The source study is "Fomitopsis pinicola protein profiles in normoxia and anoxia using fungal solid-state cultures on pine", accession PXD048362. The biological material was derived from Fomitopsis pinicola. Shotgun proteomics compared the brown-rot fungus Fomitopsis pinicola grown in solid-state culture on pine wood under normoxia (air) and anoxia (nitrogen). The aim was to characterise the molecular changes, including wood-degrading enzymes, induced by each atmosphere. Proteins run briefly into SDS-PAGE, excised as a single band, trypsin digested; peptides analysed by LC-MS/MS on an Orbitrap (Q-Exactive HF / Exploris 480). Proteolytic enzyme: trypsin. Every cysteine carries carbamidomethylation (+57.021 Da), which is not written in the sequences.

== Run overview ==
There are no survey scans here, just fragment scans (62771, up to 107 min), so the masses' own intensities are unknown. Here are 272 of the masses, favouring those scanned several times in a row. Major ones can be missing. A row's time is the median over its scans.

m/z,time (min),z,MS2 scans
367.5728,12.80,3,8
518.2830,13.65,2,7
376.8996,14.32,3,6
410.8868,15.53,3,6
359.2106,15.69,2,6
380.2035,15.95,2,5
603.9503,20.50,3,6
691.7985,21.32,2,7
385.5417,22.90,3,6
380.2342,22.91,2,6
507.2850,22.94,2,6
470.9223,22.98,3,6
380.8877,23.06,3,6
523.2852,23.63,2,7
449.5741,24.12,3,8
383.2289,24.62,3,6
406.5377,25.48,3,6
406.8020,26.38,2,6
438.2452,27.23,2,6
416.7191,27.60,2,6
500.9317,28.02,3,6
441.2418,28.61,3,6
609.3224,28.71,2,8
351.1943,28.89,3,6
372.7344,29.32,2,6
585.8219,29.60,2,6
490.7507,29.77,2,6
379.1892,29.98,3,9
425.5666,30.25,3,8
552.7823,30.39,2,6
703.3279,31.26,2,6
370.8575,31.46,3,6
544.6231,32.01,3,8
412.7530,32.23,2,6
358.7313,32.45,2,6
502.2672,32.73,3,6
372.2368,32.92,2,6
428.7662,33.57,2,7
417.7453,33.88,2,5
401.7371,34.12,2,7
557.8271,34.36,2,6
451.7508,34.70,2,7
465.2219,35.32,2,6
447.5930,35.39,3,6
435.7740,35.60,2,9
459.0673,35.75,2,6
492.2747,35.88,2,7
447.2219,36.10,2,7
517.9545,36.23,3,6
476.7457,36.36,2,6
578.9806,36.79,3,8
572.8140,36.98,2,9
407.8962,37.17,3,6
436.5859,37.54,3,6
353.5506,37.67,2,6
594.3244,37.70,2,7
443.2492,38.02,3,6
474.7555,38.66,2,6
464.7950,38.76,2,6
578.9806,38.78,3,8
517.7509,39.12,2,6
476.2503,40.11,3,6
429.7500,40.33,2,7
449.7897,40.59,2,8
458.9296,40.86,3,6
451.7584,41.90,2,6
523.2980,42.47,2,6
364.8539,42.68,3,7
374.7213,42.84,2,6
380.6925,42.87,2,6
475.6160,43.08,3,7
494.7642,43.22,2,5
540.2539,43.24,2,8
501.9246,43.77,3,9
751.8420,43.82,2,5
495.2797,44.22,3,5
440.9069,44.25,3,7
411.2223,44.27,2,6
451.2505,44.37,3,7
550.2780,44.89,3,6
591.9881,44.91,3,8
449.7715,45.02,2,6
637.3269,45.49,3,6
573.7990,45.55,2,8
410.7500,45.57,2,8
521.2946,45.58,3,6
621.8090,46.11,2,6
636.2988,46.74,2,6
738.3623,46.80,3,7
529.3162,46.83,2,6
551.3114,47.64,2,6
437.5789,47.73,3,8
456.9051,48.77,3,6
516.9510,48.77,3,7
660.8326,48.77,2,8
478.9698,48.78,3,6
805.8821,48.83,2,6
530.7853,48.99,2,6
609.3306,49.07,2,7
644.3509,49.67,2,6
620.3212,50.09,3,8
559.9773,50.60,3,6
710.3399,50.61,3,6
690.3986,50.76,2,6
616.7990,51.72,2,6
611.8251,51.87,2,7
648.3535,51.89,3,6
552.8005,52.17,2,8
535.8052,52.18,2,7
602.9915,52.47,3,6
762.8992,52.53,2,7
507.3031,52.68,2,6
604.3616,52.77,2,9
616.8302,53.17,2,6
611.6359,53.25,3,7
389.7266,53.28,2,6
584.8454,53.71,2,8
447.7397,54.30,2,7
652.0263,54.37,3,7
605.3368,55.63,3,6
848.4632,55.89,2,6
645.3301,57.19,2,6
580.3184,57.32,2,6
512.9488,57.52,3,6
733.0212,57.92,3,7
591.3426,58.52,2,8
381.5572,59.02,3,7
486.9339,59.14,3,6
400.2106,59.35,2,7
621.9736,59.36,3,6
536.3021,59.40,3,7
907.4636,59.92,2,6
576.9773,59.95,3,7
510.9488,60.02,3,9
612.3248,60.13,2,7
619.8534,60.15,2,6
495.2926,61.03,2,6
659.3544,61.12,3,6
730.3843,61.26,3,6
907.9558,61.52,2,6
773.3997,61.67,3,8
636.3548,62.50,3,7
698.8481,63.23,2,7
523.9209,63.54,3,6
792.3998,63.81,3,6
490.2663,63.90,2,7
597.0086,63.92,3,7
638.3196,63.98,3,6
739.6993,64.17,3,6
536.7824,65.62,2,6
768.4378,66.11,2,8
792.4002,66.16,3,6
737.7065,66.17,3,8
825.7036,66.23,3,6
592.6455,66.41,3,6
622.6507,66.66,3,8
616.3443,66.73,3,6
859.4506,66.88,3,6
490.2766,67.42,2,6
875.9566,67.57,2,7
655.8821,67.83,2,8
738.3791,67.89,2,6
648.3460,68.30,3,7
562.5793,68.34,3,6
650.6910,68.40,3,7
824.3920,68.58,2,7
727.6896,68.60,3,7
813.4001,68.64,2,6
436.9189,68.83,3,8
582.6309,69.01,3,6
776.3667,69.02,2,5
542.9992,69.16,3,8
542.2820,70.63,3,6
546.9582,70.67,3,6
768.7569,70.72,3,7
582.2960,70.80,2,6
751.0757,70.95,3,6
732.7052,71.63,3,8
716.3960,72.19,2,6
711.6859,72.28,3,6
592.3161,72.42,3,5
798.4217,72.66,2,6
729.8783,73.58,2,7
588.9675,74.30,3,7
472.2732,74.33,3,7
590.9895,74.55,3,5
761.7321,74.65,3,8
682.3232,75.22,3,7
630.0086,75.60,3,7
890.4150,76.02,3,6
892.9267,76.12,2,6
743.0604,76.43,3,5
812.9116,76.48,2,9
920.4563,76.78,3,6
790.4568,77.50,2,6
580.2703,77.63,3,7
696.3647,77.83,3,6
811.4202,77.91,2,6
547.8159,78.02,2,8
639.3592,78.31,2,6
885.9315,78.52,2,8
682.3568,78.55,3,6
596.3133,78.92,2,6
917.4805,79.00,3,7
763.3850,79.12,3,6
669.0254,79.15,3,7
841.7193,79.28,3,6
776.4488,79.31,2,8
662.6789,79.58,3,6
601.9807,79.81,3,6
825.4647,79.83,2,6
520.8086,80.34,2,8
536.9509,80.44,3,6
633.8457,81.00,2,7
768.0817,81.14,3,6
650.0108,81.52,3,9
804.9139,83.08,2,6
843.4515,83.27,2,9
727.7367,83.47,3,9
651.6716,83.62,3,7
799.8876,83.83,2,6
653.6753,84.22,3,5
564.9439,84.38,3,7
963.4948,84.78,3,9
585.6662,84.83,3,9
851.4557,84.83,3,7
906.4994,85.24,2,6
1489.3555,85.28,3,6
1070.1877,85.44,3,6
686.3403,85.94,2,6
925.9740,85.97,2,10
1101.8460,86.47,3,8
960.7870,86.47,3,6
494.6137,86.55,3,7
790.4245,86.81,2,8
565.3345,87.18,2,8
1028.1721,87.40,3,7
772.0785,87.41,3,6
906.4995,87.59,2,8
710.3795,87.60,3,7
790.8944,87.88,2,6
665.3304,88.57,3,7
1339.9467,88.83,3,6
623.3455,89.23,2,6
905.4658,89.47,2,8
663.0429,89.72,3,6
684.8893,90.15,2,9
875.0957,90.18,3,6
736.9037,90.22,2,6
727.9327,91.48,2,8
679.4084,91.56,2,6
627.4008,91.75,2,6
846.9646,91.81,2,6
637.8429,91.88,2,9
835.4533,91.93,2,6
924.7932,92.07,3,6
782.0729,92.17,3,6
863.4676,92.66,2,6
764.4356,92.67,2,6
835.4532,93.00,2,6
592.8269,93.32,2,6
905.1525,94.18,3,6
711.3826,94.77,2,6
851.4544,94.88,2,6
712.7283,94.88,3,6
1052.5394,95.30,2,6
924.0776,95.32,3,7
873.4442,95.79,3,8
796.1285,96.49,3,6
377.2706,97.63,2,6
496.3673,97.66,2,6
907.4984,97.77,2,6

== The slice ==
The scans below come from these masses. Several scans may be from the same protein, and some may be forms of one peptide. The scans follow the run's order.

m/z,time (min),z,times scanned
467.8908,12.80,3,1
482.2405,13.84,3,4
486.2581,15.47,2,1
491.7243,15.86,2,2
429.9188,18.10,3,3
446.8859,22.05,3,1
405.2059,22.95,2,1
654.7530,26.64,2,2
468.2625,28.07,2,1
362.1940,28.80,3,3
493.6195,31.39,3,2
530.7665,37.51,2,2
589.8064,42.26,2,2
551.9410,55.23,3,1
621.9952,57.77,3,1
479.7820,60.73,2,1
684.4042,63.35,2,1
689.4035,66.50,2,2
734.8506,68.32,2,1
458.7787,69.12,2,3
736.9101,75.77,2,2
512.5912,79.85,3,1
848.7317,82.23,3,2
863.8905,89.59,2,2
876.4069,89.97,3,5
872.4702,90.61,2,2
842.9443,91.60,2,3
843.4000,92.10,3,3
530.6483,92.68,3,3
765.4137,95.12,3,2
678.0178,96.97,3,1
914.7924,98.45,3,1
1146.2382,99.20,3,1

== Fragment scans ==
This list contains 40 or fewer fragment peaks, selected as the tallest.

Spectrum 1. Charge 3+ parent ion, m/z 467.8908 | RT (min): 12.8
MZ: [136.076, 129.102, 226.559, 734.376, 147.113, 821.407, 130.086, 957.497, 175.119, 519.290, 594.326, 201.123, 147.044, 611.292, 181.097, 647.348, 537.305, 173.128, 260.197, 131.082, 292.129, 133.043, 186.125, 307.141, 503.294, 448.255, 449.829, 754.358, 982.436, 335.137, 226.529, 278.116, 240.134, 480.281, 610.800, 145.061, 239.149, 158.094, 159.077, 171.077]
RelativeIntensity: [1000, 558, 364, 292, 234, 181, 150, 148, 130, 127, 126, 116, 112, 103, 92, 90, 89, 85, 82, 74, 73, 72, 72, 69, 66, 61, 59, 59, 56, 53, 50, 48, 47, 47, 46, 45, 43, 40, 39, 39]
Peak assignments:
ion	m/z
y1	147.11
y2	260.20
y4	480.28
y5	537.31
y6	594.33
y7	754.36
y10	982.44
b2	292.13
y1-H2O	129.10
y1-NH3	130.09
y12-NH3^2	611.29
int. GGY	278.12
int. GGGY	335.14
Imm-C(cam)	133.04
Imm-Y	136.08
Matches:
1. YQKGGNCGGGYIK 99%
Source protein: Calnexin (FOMPIDRAFT_1040529, S8FQB4, Fomitopsis schrenkii)

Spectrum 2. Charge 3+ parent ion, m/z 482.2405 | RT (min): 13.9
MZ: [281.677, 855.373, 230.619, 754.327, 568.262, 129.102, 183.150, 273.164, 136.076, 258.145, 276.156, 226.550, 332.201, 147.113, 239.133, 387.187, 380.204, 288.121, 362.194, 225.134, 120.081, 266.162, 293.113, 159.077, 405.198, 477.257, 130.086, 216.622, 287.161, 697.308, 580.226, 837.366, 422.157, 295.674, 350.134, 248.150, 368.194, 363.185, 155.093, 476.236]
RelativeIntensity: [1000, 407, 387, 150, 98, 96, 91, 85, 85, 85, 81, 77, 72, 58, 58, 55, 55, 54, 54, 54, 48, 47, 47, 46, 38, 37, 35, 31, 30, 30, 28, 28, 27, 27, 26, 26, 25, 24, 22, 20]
Peak assignments:
ion	m/z
y1	147.11
y2	276.16
y3	405.20
y4	568.26
y5	697.31
y6	754.33
y7	855.37
b2	266.16
b3	380.20
b4	477.26
b4^2	239.13
b5^2	295.67
y1-H2O	129.10
y1-NH3	130.09
y2-H2O	258.15
y3-H2O	387.19
y7-H2O	837.37
b2-H2O	248.15
b3-H2O	362.19
b4-NH3^2	230.62
b5-NH3^2	287.16
p-H2O^3	476.24
int. TG	159.08
int. TGE	288.12
int. EY	293.11
int. GEY	350.13
int. EYE	422.16
Imm-Y	136.08
Matches:
1. HKNPITGEYEEK 99%
Source protein: Calnexin (FOMPIDRAFT_1040529, S8FQB4, Fomitopsis schrenkii)

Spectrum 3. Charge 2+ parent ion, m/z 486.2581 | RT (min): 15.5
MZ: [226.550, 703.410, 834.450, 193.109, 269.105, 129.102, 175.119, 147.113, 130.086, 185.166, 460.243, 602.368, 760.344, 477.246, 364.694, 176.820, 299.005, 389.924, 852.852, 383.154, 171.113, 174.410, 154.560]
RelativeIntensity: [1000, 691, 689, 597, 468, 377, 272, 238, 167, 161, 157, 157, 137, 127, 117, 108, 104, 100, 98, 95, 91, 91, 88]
Peak assignments:
ion	m/z
y1	175.12
y5	602.37
y6	703.41
y7	834.45
b2	269.11
Matches:
1. HMTQSVLR 99%
Source protein: Calnexin (FOMPIDRAFT_1040529, S8FQB4, Fomitopsis schrenkii)

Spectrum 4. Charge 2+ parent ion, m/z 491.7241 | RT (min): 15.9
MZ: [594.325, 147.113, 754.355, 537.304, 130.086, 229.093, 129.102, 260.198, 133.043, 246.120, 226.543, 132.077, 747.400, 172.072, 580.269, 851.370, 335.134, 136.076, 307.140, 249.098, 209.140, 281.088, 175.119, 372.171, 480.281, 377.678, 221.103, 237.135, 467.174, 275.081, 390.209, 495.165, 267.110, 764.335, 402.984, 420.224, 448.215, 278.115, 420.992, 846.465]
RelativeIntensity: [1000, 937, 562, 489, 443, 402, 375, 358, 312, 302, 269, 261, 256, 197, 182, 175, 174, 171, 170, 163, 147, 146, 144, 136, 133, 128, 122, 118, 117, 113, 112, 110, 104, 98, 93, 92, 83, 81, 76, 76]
Compared with scan 1, the neutral mass is about 419.22 Da lighter. The peaks in common include that scan's y1, y2, y4, y5, y6 and y7.
Peak assignments:
ion	m/z
y1	147.11
y2	260.20
y4	480.28
y5	537.30
y6	594.33
y7	754.36
y7^2	377.68
b3	229.09
y1-H2O	129.10
y1-NH3	130.09
y8-NH3	851.37
int. GN	172.07
int. NC	275.08
int. GGY	278.12
int. GGGY	335.13
Imm-C(cam)	133.04
Imm-Y	136.08
Matches:
1. GGNCGGGYIK 99%
Source protein: Calnexin (FOMPIDRAFT_1040529, S8FQB4, Fomitopsis schrenkii)

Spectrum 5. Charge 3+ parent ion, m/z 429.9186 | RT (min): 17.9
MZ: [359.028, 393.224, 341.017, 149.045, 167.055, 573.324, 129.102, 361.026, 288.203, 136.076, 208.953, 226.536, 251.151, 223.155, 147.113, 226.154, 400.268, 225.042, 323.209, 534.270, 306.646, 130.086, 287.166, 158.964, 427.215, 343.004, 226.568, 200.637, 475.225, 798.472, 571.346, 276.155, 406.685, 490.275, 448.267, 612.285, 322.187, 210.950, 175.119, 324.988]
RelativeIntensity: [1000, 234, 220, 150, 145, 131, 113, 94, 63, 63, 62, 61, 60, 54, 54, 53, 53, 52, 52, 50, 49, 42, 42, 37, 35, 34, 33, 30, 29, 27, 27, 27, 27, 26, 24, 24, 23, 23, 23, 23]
Peak assignments:
ion	m/z
y1	147.11
y2	276.16
y5	573.32
y5^2	287.17
y7	798.47
y8^2	448.27
b2	251.15
b3	322.19
b4	393.22
b5	490.28
y1-H2O	129.10
y1-NH3	130.09
a2	223.16
int. PPK	323.21
Matches:
1. HLAAPPKPSIEK 99%
Source protein: Calnexin (FOMPIDRAFT_1040529, S8FQB4, Fomitopsis schrenkii)

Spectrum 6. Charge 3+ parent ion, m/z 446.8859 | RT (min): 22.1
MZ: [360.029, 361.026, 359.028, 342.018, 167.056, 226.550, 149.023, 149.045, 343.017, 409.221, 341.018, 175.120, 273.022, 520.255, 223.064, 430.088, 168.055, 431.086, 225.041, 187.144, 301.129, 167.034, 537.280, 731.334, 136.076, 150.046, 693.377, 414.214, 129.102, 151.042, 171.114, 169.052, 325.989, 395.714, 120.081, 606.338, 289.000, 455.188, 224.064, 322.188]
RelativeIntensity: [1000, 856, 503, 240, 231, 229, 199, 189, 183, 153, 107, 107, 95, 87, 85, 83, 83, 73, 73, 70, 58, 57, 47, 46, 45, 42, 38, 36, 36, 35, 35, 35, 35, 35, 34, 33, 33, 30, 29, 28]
Peak assignments:
ion	m/z
y1	175.12
y2	322.19
y3	409.22
y4	537.28
b3	414.21
b6	731.33
y4-NH3	520.26
Imm-F	120.08
Imm-Y	136.08
Matches:
1. LYHTTDAQSFR 90%
Source protein: Calnexin (FOMPIDRAFT_1040529, S8FQB4, Fomitopsis schrenkii)

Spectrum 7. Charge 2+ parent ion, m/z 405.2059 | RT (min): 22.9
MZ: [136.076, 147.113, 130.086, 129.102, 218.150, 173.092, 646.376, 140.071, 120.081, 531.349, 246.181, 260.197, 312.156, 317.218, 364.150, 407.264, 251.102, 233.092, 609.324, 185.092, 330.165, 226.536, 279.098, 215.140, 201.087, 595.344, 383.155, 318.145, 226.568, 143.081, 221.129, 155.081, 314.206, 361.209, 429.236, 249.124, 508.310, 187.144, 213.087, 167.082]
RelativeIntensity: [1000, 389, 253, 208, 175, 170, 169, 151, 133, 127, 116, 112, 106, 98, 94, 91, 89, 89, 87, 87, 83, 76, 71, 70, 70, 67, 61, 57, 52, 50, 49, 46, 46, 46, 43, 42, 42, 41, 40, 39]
Peak assignments:
ion	m/z
y1	147.11
y2	246.18
y3	361.21
y5	609.32
b2	201.09
y1-H2O	129.10
y1-NH3	130.09
a2	173.09
int. TFD	364.15
Imm-F	120.08
Matches:
1. AETFDVK 90%
Source protein: Calnexin (FOMPIDRAFT_1040529, S8FQB4, Fomitopsis schrenkii)

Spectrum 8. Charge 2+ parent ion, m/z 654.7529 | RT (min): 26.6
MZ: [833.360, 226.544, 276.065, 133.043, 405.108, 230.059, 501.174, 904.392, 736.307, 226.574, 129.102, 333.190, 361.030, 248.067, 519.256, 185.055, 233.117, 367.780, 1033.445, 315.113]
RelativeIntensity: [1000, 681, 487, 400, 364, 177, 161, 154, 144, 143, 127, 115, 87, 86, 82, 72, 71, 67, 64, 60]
Peak assignments:
ion	m/z
y2	333.19
y4	519.26
y6	736.31
y7	833.36
y8	904.39
y9	1033.45
b2	276.07
b3	405.11
y1-H2O	129.10
a1	133.04
a2	248.07
int. PGC	315.11
int. PGCGE	501.17
Matches:
1. CDEAPGCGEWK 99%
Source protein: Calnexin (FOMPIDRAFT_1040529, S8FQB4, Fomitopsis schrenkii)

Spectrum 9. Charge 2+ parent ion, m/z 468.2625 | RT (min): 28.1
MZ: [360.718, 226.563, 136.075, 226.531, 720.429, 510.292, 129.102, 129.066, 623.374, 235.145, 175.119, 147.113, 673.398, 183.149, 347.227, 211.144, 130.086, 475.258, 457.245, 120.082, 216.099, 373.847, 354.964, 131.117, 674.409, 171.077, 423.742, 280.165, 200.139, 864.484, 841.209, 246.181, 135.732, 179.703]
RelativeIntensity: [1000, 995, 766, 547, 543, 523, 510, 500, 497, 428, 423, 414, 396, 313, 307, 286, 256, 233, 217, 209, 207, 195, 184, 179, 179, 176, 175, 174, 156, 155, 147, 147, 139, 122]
Peak assignments:
ion	m/z
y1	147.11
y2	246.18
y3	347.23
y4	510.29
y5	623.37
y6	720.43
y6^2	360.72
y8	864.48
b2	129.07
b3	216.10
y1-H2O	129.10
y1-NH3	130.09
y8-H2O^2	423.74
int. PL-CO	183.15
int. PL	211.14
int. PLYT	475.26
Imm-Y	136.08
Matches:
1. AGSPLYTVK 99%
Source protein: Calnexin (FOMPIDRAFT_1040529, S8FQB4, Fomitopsis schrenkii)

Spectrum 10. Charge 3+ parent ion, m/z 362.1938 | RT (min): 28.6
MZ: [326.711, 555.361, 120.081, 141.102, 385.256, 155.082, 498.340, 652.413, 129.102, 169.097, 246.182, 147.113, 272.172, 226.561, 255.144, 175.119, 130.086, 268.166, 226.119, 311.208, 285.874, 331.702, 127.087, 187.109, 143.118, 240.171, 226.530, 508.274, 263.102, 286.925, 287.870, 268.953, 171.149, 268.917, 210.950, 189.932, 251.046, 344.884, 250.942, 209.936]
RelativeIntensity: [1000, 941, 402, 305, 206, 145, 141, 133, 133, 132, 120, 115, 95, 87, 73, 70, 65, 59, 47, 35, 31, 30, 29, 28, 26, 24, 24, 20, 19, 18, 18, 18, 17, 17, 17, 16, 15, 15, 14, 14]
Peak assignments:
ion	m/z
y1	147.11
y2	246.18
y4	508.27
y1-H2O	129.10
y1-NH3	130.09
Imm-F	120.08
Matches:
1. FKAETFDVK 90%
Source protein: Calnexin (FOMPIDRAFT_1040529, S8FQB4, Fomitopsis schrenkii)

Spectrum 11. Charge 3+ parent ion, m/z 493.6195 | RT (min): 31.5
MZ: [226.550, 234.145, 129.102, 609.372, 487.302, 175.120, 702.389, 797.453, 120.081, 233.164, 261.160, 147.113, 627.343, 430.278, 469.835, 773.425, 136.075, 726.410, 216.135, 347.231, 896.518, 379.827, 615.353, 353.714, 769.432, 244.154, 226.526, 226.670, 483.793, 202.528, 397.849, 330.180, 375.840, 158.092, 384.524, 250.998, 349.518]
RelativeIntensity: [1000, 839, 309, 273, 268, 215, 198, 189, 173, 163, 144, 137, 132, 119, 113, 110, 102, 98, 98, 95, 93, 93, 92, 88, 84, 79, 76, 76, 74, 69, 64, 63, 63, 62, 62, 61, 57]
Peak assignments:
ion	m/z
y1	175.12
y4	430.28
y6	615.35
y7	702.39
y8	773.43
b5	609.37
b6^2	353.71
y1-NH3	158.09
Matches:
1. LRPLEPASGQALAR 90%
Source protein: Calnexin (FOMPIDRAFT_1040529, S8FQB4, Fomitopsis schrenkii)

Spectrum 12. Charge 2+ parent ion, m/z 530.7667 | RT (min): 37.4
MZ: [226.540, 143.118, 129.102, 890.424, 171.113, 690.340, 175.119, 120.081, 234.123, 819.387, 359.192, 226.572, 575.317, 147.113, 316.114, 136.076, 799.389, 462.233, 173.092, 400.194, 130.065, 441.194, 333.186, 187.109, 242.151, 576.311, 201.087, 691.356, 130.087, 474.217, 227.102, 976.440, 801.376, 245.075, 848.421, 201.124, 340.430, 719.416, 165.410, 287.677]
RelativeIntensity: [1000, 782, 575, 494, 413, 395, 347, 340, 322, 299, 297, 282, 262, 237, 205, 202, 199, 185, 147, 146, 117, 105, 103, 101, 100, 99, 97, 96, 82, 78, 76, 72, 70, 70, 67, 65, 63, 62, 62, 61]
Peak assignments:
ion	m/z
y1	175.12
y3	333.19
y4	462.23
y5	575.32
y6	690.34
y7	819.39
y8	890.42
b2	171.11
b3	242.15
y7-H2O	801.38
a2	143.12
int. AED	316.11
Matches:
1. GIAEDIETGR 99%
Source protein: Calnexin (FOMPIDRAFT_1040529, S8FQB4, Fomitopsis schrenkii)

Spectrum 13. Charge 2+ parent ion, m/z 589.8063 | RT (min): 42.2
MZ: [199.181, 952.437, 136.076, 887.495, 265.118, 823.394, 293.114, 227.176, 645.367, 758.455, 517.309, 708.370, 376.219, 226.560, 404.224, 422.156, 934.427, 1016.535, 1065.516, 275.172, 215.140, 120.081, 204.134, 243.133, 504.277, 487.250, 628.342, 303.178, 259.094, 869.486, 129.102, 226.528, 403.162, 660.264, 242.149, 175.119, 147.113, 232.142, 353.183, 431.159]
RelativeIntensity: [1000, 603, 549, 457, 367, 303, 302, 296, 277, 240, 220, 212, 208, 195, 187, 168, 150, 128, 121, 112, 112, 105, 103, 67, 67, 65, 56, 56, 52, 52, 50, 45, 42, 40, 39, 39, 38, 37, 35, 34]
Peak assignments:
ion	m/z
y1	147.11
y2	204.13
y3	275.17
y4	376.22
y5	504.28
y7	708.37
y8	823.39
y9	952.44
y10	1065.52
b2	227.18
y1-H2O	129.10
y5-NH3	487.25
y9-H2O	934.43
a2	199.18
int. LE-CO	215.14
int. LE	243.13
Imm-F	120.08
Matches:
1. LLEDGFQTAGK 99%
Source protein: Calnexin (FOMPIDRAFT_1040529, S8FQB4, Fomitopsis schrenkii)
Looks chimeric with: YEELQITAGR (2+, m/z 590.30): y1 175.12, y2 232.14, b2 293.11, y3 303.18, y4 404.22, b3 422.16, y5 517.31, y6 645.37, y7 758.46, y8 887.50, y9 1016.54

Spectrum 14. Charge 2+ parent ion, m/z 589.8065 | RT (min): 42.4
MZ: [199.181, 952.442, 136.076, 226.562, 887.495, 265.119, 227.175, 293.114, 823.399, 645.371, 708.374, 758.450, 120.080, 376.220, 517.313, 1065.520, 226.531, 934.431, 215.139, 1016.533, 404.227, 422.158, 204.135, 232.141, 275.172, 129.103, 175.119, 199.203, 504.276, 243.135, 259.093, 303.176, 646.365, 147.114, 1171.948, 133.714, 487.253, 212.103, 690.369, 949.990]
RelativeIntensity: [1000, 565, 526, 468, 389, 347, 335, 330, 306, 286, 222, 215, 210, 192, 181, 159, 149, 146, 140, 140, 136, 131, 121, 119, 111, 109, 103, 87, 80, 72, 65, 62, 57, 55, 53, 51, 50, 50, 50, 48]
Same precursor as scan 13 and at about the same time. Recurring here: that scan's y2, y3, y4, y5, y7, y8, y9 and y10.
Peak assignments:
ion	m/z
y1	147.11
y2	204.14
y3	275.17
y4	376.22
y5	504.28
y7	708.37
y8	823.40
y9	952.44
y10	1065.52
b2	227.18
y1-H2O	129.10
y5-NH3	487.25
y7-H2O	690.37
y9-H2O	934.43
a2	199.18
int. LE-CO	215.14
int. LE	243.14
Imm-F	120.08
Matches:
1. LLEDGFQTAGK 99%
Source protein: Calnexin (FOMPIDRAFT_1040529, S8FQB4, Fomitopsis schrenkii)
Looks chimeric with: YEELQITAGR (2+, m/z 590.30): y1 175.12, y2 232.14, b2 293.11, y3 303.18, y4 404.23, b3 422.16, y5 517.31, y6 645.37, y7 758.45, y8 887.50

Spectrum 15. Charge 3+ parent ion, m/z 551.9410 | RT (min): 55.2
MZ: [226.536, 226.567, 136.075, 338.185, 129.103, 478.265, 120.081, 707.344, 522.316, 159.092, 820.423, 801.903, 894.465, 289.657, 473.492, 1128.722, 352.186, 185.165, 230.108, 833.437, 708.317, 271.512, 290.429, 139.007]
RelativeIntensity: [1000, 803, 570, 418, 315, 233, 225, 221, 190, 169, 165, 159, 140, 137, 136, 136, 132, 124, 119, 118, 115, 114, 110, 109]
Peak assignments:
ion	m/z
y4	478.27
y6	707.34
y7	820.42
b6^2	352.19
y1-H2O	129.10
Imm-Y	136.08
Imm-W	159.09
Matches:
1. GKWYAPMIDNPAYK 90%
Source protein: Calnexin (FOMPIDRAFT_1040529, S8FQB4, Fomitopsis schrenkii)

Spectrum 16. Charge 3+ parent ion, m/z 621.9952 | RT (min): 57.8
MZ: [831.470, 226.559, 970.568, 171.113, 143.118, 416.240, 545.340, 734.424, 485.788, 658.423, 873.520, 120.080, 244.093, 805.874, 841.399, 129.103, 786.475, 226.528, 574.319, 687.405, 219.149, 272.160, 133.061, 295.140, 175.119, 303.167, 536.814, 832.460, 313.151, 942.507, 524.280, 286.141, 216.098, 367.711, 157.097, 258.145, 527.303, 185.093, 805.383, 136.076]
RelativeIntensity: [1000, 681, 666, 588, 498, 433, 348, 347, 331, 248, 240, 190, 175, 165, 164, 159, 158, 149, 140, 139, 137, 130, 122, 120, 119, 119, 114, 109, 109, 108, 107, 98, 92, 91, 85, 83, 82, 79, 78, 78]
Peak assignments: -
Matches: no confident match
Some peaks fit a peptide that may have been co-isolated: GLTPSQIGVTLR (2+, m/z 621.36): b2 171.11, y1 175.12, b3 272.16, y5 545.34, y6 658.42, y8 873.52, y9 970.57

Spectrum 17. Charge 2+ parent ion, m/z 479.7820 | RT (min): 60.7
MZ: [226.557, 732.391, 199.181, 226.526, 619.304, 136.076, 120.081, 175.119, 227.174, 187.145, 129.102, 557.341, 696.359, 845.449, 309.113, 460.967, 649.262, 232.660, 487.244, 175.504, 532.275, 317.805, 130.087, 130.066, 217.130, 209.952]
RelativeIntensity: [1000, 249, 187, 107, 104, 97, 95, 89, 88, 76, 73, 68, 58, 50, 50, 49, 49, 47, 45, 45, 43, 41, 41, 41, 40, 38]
Peak assignments:
ion	m/z
y1	175.12
y4	532.28
y5	619.30
y6	732.39
b2	227.17
a2	199.18
Matches:
1. LLLSDLER 99%
Source protein: Dynamitin (FOMPIDRAFT_1040886, S8ECP1, Fomitopsis schrenkii)

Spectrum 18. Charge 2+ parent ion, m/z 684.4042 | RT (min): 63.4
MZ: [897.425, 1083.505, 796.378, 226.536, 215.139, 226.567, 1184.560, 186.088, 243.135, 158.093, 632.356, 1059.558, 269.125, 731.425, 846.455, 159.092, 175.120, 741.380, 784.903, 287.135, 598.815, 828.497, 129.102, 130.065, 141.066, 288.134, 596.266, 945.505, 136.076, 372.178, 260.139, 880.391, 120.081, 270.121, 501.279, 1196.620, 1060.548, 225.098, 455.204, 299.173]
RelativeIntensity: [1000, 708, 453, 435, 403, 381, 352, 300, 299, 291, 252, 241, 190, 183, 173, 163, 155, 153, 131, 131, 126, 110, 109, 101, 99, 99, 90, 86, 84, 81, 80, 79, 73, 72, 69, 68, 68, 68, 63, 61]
Peak assignments:
ion	m/z
y1	175.12
y4	501.28
y7	828.50
b3	299.17
y1-NH3	158.09
Matches:
1. LNAQLTLLTQPR 90%
Source protein: Dynamitin (FOMPIDRAFT_1040886, S8ECP1, Fomitopsis schrenkii)
Looks chimeric with: NATWTLSNFCR (2+, m/z 685.32): b2 186.09, b3 287.14, y6 796.38, y7 897.43, y8 1083.51, y9 1184.56

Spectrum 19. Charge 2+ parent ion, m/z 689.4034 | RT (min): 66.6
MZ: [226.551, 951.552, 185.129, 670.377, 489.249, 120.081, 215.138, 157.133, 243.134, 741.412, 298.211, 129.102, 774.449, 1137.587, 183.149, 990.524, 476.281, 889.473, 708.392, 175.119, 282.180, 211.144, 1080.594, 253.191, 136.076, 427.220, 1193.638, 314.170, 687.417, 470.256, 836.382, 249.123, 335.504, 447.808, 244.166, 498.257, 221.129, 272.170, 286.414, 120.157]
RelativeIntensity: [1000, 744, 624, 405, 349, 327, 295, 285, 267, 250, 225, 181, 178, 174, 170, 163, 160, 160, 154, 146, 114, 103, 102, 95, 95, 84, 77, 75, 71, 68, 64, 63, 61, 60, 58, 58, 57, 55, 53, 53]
Peak assignments:
ion	m/z
y2	244.17
y6	670.38
y7	741.41
y9	951.55
y9^2	476.28
y10	1080.59
b2	185.13
b3	298.21
y1-H2O	129.10
a2	157.13
int. PIA	282.18
int. AIE	314.17
int. PSEL	427.22
Matches:
1. IAIEPIAPSELPK 99%
Source protein: Calnexin (FOMPIDRAFT_1040529, S8FQB4, Fomitopsis schrenkii)
Looks chimeric with: ELFTDSGAGTLIR (2+, m/z 690.36): y1 175.12, b2 243.13, y7 687.42, y8 774.45, y9 889.47, y10 990.52, y11 1137.59

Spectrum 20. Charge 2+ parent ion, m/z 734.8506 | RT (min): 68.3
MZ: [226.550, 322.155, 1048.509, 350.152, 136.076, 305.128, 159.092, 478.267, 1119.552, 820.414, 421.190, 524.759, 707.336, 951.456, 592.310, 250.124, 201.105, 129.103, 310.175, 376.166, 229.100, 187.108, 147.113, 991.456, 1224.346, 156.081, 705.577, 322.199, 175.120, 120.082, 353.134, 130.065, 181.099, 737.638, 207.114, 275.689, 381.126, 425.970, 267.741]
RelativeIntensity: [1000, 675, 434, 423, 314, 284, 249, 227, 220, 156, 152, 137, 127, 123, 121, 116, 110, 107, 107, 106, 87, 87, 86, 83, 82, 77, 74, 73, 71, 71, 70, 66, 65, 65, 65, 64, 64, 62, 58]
Relative to scan 15, the neutral mass is about 185.11 Da lighter. The peaks in common include that scan's y4, y6 and y7.
Peak assignments:
ion	m/z
y1	147.11
y2	310.18
y4	478.27
y5	592.31
y6	707.34
y7	820.41
y8	951.46
y9	1048.51
y9^2	524.76
y10	1119.55
b2	350.15
b3	421.19
y1-H2O	129.10
a2	322.16
int. PM-CO	201.11
int. PM	229.10
Imm-Y	136.08
Imm-W	159.09
Matches:
1. WYAPMIDNPAYK 99%
Source protein: Calnexin (FOMPIDRAFT_1040529, S8FQB4, Fomitopsis schrenkii)

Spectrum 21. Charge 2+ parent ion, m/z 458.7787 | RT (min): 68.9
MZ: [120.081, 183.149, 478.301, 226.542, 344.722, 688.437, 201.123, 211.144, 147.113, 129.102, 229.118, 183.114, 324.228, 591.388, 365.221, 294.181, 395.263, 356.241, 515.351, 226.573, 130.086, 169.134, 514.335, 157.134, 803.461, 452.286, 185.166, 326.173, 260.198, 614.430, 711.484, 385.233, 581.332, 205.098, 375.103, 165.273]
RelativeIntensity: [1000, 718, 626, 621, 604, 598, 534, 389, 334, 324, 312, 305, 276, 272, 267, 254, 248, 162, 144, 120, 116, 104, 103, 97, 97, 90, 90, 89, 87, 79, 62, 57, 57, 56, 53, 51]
Peak assignments:
ion	m/z
y1	147.11
y2	294.18
y3	365.22
y4	478.30
y5	591.39
y6	688.44
y6^2	344.72
y7	803.46
b2	229.12
b3	326.17
y1-H2O	129.10
y1-NH3	130.09
a2	201.12
int. PI-CO	183.15
int. PI	211.14
int. PIL	324.23
int. PILA	395.26
Imm-F	120.08
Matches:
1. LDPILAFK 99%
Source protein: Calnexin (FOMPIDRAFT_1040529, S8FQB4, Fomitopsis schrenkii)

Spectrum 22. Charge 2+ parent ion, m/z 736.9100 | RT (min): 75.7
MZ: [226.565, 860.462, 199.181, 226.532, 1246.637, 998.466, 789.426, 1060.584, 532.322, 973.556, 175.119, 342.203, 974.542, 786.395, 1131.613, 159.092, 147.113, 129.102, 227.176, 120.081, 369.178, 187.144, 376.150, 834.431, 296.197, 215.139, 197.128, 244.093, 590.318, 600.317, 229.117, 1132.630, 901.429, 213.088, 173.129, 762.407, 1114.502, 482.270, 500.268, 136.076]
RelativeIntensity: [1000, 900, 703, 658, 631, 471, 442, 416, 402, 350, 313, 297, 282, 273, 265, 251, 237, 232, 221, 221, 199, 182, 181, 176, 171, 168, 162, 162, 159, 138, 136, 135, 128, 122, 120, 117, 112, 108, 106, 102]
Peak assignments:
ion	m/z
y1	175.12
y4	532.32
y6	789.43
y7	860.46
y8	973.56
y9	1060.58
y10	1131.61
y11	1246.64
b2	227.18
b3	342.20
b5	500.27
b5-H2O	482.27
a2	199.18
int. LD	229.12
Imm-F	120.08
Matches:
1. ILDASLAQEPIFR 99%
Source protein: Calnexin (FOMPIDRAFT_1040529, S8FQB4, Fomitopsis schrenkii)

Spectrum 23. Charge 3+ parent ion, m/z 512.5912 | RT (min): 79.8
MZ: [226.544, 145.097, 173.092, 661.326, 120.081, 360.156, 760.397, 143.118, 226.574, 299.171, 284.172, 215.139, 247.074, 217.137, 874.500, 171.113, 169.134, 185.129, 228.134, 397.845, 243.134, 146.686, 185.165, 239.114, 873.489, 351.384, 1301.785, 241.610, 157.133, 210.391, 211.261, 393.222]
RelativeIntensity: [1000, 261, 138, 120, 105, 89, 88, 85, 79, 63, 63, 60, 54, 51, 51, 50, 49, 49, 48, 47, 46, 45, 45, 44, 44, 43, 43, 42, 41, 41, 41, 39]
Peak assignments:
ion	m/z
y2	284.17
y5	661.33
y6	760.40
y7	873.49
b2	173.09
a2	145.10
int. LMD	360.16
Imm-F	120.08
Matches:
1. TALMDMLVFETHK 90%
Source protein: Calnexin (FOMPIDRAFT_1040529, S8FQB4, Fomitopsis schrenkii)

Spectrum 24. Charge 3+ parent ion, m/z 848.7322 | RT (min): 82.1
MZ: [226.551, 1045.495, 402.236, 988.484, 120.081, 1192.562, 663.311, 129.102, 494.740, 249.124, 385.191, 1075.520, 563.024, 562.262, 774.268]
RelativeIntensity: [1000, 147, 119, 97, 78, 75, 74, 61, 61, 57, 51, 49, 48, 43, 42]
Peak assignments:
ion	m/z
y4	402.24
y5	562.26
y6	663.31
y9^2	494.74
y10	1045.50
y11	1192.56
y1-H2O	129.10
a2	249.12
Imm-F	120.08
Matches:
1. EFSDKTPWTIM(+15.99)FGPDLTCPGTK 90%
Source protein: Calnexin (FOMPIDRAFT_1040529, S8FQB4, Fomitopsis schrenkii)

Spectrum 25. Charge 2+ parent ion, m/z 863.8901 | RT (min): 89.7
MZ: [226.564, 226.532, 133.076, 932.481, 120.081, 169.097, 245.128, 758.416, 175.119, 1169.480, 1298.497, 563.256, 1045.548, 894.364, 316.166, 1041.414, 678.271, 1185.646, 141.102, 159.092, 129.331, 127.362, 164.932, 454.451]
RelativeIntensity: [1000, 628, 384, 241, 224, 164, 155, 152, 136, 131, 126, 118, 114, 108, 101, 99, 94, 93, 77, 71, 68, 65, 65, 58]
Peak assignments:
ion	m/z
y1	175.12
y4	563.26
y5	678.27
y7	894.36
y8	1041.41
y9	1169.48
b2	169.10
b3	316.17
a2	141.10
Imm-F	120.08
Imm-W	159.09
Matches:
1. APFLEQFTDDWSDR 99%
Source protein: Calnexin (FOMPIDRAFT_1040529, S8FQB4, Fomitopsis schrenkii)

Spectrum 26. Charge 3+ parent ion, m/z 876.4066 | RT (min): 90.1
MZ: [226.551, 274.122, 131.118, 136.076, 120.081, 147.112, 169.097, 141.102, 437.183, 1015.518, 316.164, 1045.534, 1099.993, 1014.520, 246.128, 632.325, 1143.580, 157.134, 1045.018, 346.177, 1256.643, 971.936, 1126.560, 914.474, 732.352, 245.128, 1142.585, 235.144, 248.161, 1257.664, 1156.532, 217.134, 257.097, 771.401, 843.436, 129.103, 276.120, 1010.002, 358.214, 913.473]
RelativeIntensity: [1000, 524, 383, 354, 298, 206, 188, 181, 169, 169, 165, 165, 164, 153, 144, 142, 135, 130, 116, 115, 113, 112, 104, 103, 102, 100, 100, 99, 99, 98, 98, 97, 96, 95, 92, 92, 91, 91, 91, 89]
Peak assignments:
ion	m/z
y1	147.11
y2	248.16
y6	632.33
y12^2	732.35
y18^2	1099.99
y19^2	1156.53
b2	169.10
b3	316.16
y1-H2O	129.10
a2	141.10
int. PFL	358.21
Imm-F	120.08
Matches:
1. APFLEQFTDDWSDRWTPSEATK 90%
Source protein: Calnexin (FOMPIDRAFT_1040529, S8FQB4, Fomitopsis schrenkii)
Looks chimeric with: LCYVALDFEQELQTAAHSSALEK (3+, m/z 875.10): b2 274.12, b3 437.18, y7 771.40, y9 913.47, y10 1014.52, y11 1142.59

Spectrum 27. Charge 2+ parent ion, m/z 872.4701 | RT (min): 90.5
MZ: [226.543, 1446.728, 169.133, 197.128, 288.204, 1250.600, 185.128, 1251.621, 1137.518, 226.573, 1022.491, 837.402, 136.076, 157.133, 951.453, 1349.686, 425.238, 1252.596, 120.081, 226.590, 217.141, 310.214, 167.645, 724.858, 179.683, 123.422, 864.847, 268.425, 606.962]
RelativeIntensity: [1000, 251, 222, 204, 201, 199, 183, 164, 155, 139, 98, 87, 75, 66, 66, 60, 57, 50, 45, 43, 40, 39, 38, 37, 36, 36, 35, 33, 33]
Peak assignments:
ion	m/z
y2	288.20
y7	837.40
y8	951.45
y9	1022.49
y10	1137.52
y11	1250.60
y13	1446.73
b2	185.13
a2	157.13
int. IPV	310.21
int. PVID	425.24
Imm-F	120.08
Matches:
1. ALIPVIDANGFETDLR 99%
Source protein: Calnexin (FOMPIDRAFT_1040529, S8FQB4, Fomitopsis schrenkii)

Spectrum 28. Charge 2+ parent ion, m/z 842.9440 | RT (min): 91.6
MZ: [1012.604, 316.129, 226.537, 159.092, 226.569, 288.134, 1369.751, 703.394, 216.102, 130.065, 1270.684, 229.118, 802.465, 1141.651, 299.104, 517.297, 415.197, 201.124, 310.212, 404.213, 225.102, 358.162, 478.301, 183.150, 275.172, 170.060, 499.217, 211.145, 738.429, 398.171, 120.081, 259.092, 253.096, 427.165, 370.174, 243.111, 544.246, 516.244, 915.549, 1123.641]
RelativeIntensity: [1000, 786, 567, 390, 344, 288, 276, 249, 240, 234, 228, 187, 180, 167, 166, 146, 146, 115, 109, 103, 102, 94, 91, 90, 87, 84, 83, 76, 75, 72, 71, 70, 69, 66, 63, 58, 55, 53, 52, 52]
Peak assignments:
ion	m/z
y3	275.17
y4	404.21
y5	517.30
y7	703.39
y8	802.47
y9	915.55
y10	1012.60
y11	1141.65
y12	1270.68
y13	1369.75
b2	316.13
b3	415.20
b4	544.25
y2-NH3	201.12
y11-H2O	1123.64
a2	288.13
a4	516.24
int. PI-CO	183.15
int. PI	211.15
int. EV	229.12
int. EE	259.09
int. PIV	310.21
int. EVE	358.16
Imm-W	159.09
Matches:
1. WEVEEPIVSVIEGAK 99%
Source protein: Calnexin (FOMPIDRAFT_1040529, S8FQB4, Fomitopsis schrenkii)

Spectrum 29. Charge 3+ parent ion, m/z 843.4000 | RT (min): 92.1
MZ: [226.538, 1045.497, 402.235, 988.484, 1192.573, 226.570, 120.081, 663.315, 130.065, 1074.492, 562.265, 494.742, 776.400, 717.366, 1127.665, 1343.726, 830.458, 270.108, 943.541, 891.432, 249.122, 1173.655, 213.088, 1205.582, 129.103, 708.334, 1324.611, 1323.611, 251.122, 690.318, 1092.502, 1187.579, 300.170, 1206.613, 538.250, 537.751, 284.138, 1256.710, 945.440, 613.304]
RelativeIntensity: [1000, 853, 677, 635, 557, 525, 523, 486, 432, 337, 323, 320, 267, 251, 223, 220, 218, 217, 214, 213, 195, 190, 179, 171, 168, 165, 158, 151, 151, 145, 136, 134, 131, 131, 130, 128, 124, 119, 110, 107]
Compared with scan 24, this peptide measures about 16.00 Da lighter. The peaks in common include scan 24's y4, y5, y6, y9^2, y10 and y11.
Peak assignments:
ion	m/z
y4	402.24
y5	562.27
y6	663.32
y7	776.40
y8	891.43
y9	988.48
y9^2	494.74
y10	1045.50
y11	1192.57
y12	1323.61
b9	1092.50
b10	1205.58
y1-H2O	129.10
b6-H2O	690.32
b9-H2O	1074.49
b9-H2O^2	537.75
b9-NH3^2	538.25
b10-H2O	1187.58
a2	249.12
int. PD	213.09
int. GPD	270.11
int. PW	284.14
Imm-F	120.08
y12 isotope	1324.61
Matches:
1. EFSDKTPWTIMFGPDLTCPGTK 90%
Source protein: Calnexin (FOMPIDRAFT_1040529, S8FQB4, Fomitopsis schrenkii)
Looks chimeric with: SANASEALLLWNELR (2+, m/z 843.94): y5 717.37, y6 830.46, y7 943.54, y9 1127.67, y10 1256.71

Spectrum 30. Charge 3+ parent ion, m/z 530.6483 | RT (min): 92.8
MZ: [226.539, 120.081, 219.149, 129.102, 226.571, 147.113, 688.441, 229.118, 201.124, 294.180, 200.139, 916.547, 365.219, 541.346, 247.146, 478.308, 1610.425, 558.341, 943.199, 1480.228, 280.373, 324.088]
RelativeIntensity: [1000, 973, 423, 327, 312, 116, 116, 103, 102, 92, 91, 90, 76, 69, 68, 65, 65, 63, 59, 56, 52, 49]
Relative to scan 21, this peptide measures about 673.38 Da heavier. Recurring here: that scan's y1, y2, y3, y4 and y6.
Peak assignments:
ion	m/z
y1	147.11
y2	294.18
y3	365.22
y4	478.31
y6	688.44
y8	916.55
y10^2	558.34
b2	247.15
y1-H2O	129.10
a2	219.15
int. AK	200.14
int. DL-CO	201.12
int. DL	229.12
Imm-F	120.08
Matches:
1. FVDLAKLDPILAFK 99%
Source protein: Calnexin (FOMPIDRAFT_1040529, S8FQB4, Fomitopsis schrenkii)

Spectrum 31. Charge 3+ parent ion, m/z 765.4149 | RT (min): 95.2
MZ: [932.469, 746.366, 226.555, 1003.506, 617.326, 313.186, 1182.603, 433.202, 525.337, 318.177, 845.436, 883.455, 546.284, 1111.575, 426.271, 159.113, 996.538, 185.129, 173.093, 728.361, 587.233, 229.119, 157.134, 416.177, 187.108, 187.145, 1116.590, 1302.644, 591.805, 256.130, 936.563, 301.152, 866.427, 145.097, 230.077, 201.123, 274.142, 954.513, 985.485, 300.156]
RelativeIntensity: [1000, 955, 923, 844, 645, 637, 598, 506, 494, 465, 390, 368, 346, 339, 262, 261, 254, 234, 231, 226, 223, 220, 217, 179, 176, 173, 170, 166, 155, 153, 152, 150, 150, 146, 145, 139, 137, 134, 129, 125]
Peak assignments:
ion	m/z
y7	936.56
y8^2	525.34
y16^2	954.51
b2	173.09
b3	274.14
b3-H2O	256.13
a2	145.10
Matches:
1. TATLASVDLEDELYIFRPIK 90%
Source protein: Calnexin (FOMPIDRAFT_1040529, S8FQB4, Fomitopsis schrenkii)

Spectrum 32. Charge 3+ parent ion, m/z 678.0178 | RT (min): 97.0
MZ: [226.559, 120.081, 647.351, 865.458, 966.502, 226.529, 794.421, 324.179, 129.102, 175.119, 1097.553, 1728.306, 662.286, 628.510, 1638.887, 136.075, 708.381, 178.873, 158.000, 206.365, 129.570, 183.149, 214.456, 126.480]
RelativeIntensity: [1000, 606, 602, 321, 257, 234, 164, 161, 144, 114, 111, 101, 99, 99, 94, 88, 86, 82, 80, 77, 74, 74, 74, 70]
Peak assignments:
ion	m/z
y1	175.12
y5	647.35
y5^2	324.18
y6	794.42
y7	865.46
y8	966.50
y9	1097.55
Imm-F	120.08
Matches:
1. FDKGFLLNMTAFPEFVR 90%
Source protein: Calnexin (FOMPIDRAFT_1040529, S8FQB4, Fomitopsis schrenkii)

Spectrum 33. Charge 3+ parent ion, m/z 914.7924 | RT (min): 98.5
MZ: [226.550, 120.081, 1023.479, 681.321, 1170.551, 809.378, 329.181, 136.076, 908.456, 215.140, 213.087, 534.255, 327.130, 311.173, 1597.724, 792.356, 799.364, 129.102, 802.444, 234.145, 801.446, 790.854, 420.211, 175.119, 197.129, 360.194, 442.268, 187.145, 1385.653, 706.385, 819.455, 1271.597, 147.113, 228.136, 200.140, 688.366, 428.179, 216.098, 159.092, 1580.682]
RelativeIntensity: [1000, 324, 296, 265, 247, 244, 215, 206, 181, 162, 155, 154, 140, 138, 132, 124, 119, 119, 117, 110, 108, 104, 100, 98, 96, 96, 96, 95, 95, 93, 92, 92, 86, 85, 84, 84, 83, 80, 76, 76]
Peak assignments:
ion	m/z
y1	147.11
y2	234.15
y4	420.21
y5	534.26
y6	681.32
y7	809.38
y8	908.46
y9	1023.48
y10	1170.55
y11	1271.60
y12	1385.65
y14	1597.72
y14^2	799.36
b2	215.14
b3	329.18
b4	442.27
b6	706.39
b7	819.46
y1-H2O	129.10
y7-NH3	792.36
y14-NH3	1580.68
y14-NH3^2	790.85
b2-H2O	197.13
b3-H2O	311.17
b6-H2O	688.37
b7-H2O	801.45
b7-NH3	802.44
a2	187.15
int. NL-CO	200.14
int. PD	213.09
int. TN	216.10
int. NL	228.14
int. NPD	327.13
int. PDNT	428.18
Imm-F	120.08
Imm-Y	136.08
Matches:
1. LTNLYTLIVNPDNTFDVQFNGESK 99%
Source protein: Calnexin (FOMPIDRAFT_1040529, S8FQB4, Fomitopsis schrenkii)

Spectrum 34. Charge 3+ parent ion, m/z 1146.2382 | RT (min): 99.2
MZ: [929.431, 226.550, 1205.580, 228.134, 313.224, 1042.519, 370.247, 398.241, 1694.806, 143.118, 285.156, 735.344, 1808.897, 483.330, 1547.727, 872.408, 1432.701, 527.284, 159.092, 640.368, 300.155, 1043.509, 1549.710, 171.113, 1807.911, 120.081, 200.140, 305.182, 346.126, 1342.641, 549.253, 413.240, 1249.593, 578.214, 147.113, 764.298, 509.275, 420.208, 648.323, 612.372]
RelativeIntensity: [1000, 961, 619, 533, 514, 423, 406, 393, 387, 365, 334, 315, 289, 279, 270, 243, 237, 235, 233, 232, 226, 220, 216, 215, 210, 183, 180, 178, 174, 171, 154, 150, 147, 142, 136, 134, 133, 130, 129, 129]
Peak assignments:
ion	m/z
y1	147.11
y3	305.18
y4	420.21
y5	549.25
y6	648.32
y7	735.34
y8	872.41
y9	929.43
y10	1042.52
y11	1205.58
y13	1432.70
y14	1547.73
y15	1694.81
y16	1807.91
y22^2	1249.59
y23^2	1342.64
b2	171.11
b3	228.13
b5	398.24
b7	640.37
a2	143.12
a3	200.14
a5	370.25
a7	612.37
int. GGIG	285.16
int. GIE	300.16
int. TED	346.13
int. IGIE	413.24
Imm-F	120.08
Imm-W	159.09
Matches:
1. IGGIGIELWTMTEDILFDNIYIGHSVEDASK 98%
Source protein: Calnexin (FOMPIDRAFT_1040529, S8FQB4, Fomitopsis schrenkii)

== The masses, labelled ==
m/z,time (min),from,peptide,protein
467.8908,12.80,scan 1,YQKGGNCGGGYIK,Calnexin (S8FQB4)
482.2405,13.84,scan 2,HKNPITGEYEEK,Calnexin (S8FQB4)
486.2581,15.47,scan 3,HMTQSVLR,Calnexin (S8FQB4)
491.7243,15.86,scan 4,GGNCGGGYIK,Calnexin (S8FQB4)
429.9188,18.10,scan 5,HLAAPPKPSIEK,Calnexin (S8FQB4)
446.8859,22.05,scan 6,LYHTTDAQSFR,Calnexin (S8FQB4)
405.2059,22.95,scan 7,AETFDVK,Calnexin (S8FQB4)
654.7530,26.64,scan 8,CDEAPGCGEWK,Calnexin (S8FQB4)
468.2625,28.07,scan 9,AGSPLYTVK,Calnexin (S8FQB4)
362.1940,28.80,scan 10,FKAETFDVK,Calnexin (S8FQB4)
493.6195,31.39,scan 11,LRPLEPASGQALAR,Calnexin (S8FQB4)
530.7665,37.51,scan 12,GIAEDIETGR,Calnexin (S8FQB4)
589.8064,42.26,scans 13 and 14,LLEDGFQTAGK,Calnexin (S8FQB4)
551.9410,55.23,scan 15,GKWYAPMIDNPAYK,Calnexin (S8FQB4)
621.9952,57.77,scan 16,not assigned,-
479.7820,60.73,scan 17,LLLSDLER,Dynamitin (S8ECP1)
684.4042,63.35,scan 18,LNAQLTLLTQPR,Dynamitin (S8ECP1)
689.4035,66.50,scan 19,IAIEPIAPSELPK,Calnexin (S8FQB4)
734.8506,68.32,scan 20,WYAPMIDNPAYK,Calnexin (S8FQB4)
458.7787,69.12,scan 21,LDPILAFK,Calnexin (S8FQB4)
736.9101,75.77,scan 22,ILDASLAQEPIFR,Calnexin (S8FQB4)
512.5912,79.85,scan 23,TALMDMLVFETHK,Calnexin (S8FQB4)
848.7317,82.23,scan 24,EFSDKTPWTIM(+15.99)FGPDLTCPGTK,Calnexin (S8FQB4)
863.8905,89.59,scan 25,APFLEQFTDDWSDR,Calnexin (S8FQB4)
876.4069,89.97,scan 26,APFLEQFTDDWSDRWTPSEATK,Calnexin (S8FQB4)
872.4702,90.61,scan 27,ALIPVIDANGFETDLR,Calnexin (S8FQB4)
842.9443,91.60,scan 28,WEVEEPIVSVIEGAK,Calnexin (S8FQB4)
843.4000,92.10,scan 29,EFSDKTPWTIMFGPDLTCPGTK,Calnexin (S8FQB4)
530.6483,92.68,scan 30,FVDLAKLDPILAFK,Calnexin (S8FQB4)
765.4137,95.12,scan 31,TATLASVDLEDELYIFRPIK,Calnexin (S8FQB4)
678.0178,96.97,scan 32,FDKGFLLNMTAFPEFVR,Calnexin (S8FQB4)
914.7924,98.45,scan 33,LTNLYTLIVNPDNTFDVQFNGESK,Calnexin (S8FQB4)
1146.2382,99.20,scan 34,IGGIGIELWTMTEDILFDNIYIGHSVEDASK,Calnexin (S8FQB4)

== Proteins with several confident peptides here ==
- Scans 1, 2, 3, 4, 5, 6, 7, 8, 9, 10, 11, 12, 13, 14, 15, 19, 20, 21, 22, 23, 24, 25, 26, 27, 28, 29, 30, 31, 32, 33 and 34: 29 peptides of Calnexin (FOMPIDRAFT_1040529, S8FQB4, Fomitopsis schrenkii). These scans cover residues 129-145, 158-170, 495-505, 576-616, 709-718, 805-817, 878-902, 932-945, 1014-1035, 1050-1064, 1100-1145, 1152-1199, 1302-1312, 1323-1336, 1362-1401 and 1441-1454 of its 1528 residues.
- Scans 17 and 18: 2 peptides of Dynamitin (FOMPIDRAFT_1040886, S8ECP1, Fomitopsis schrenkii). These scans cover residues 263-274 and 285-292 of its 437 residues.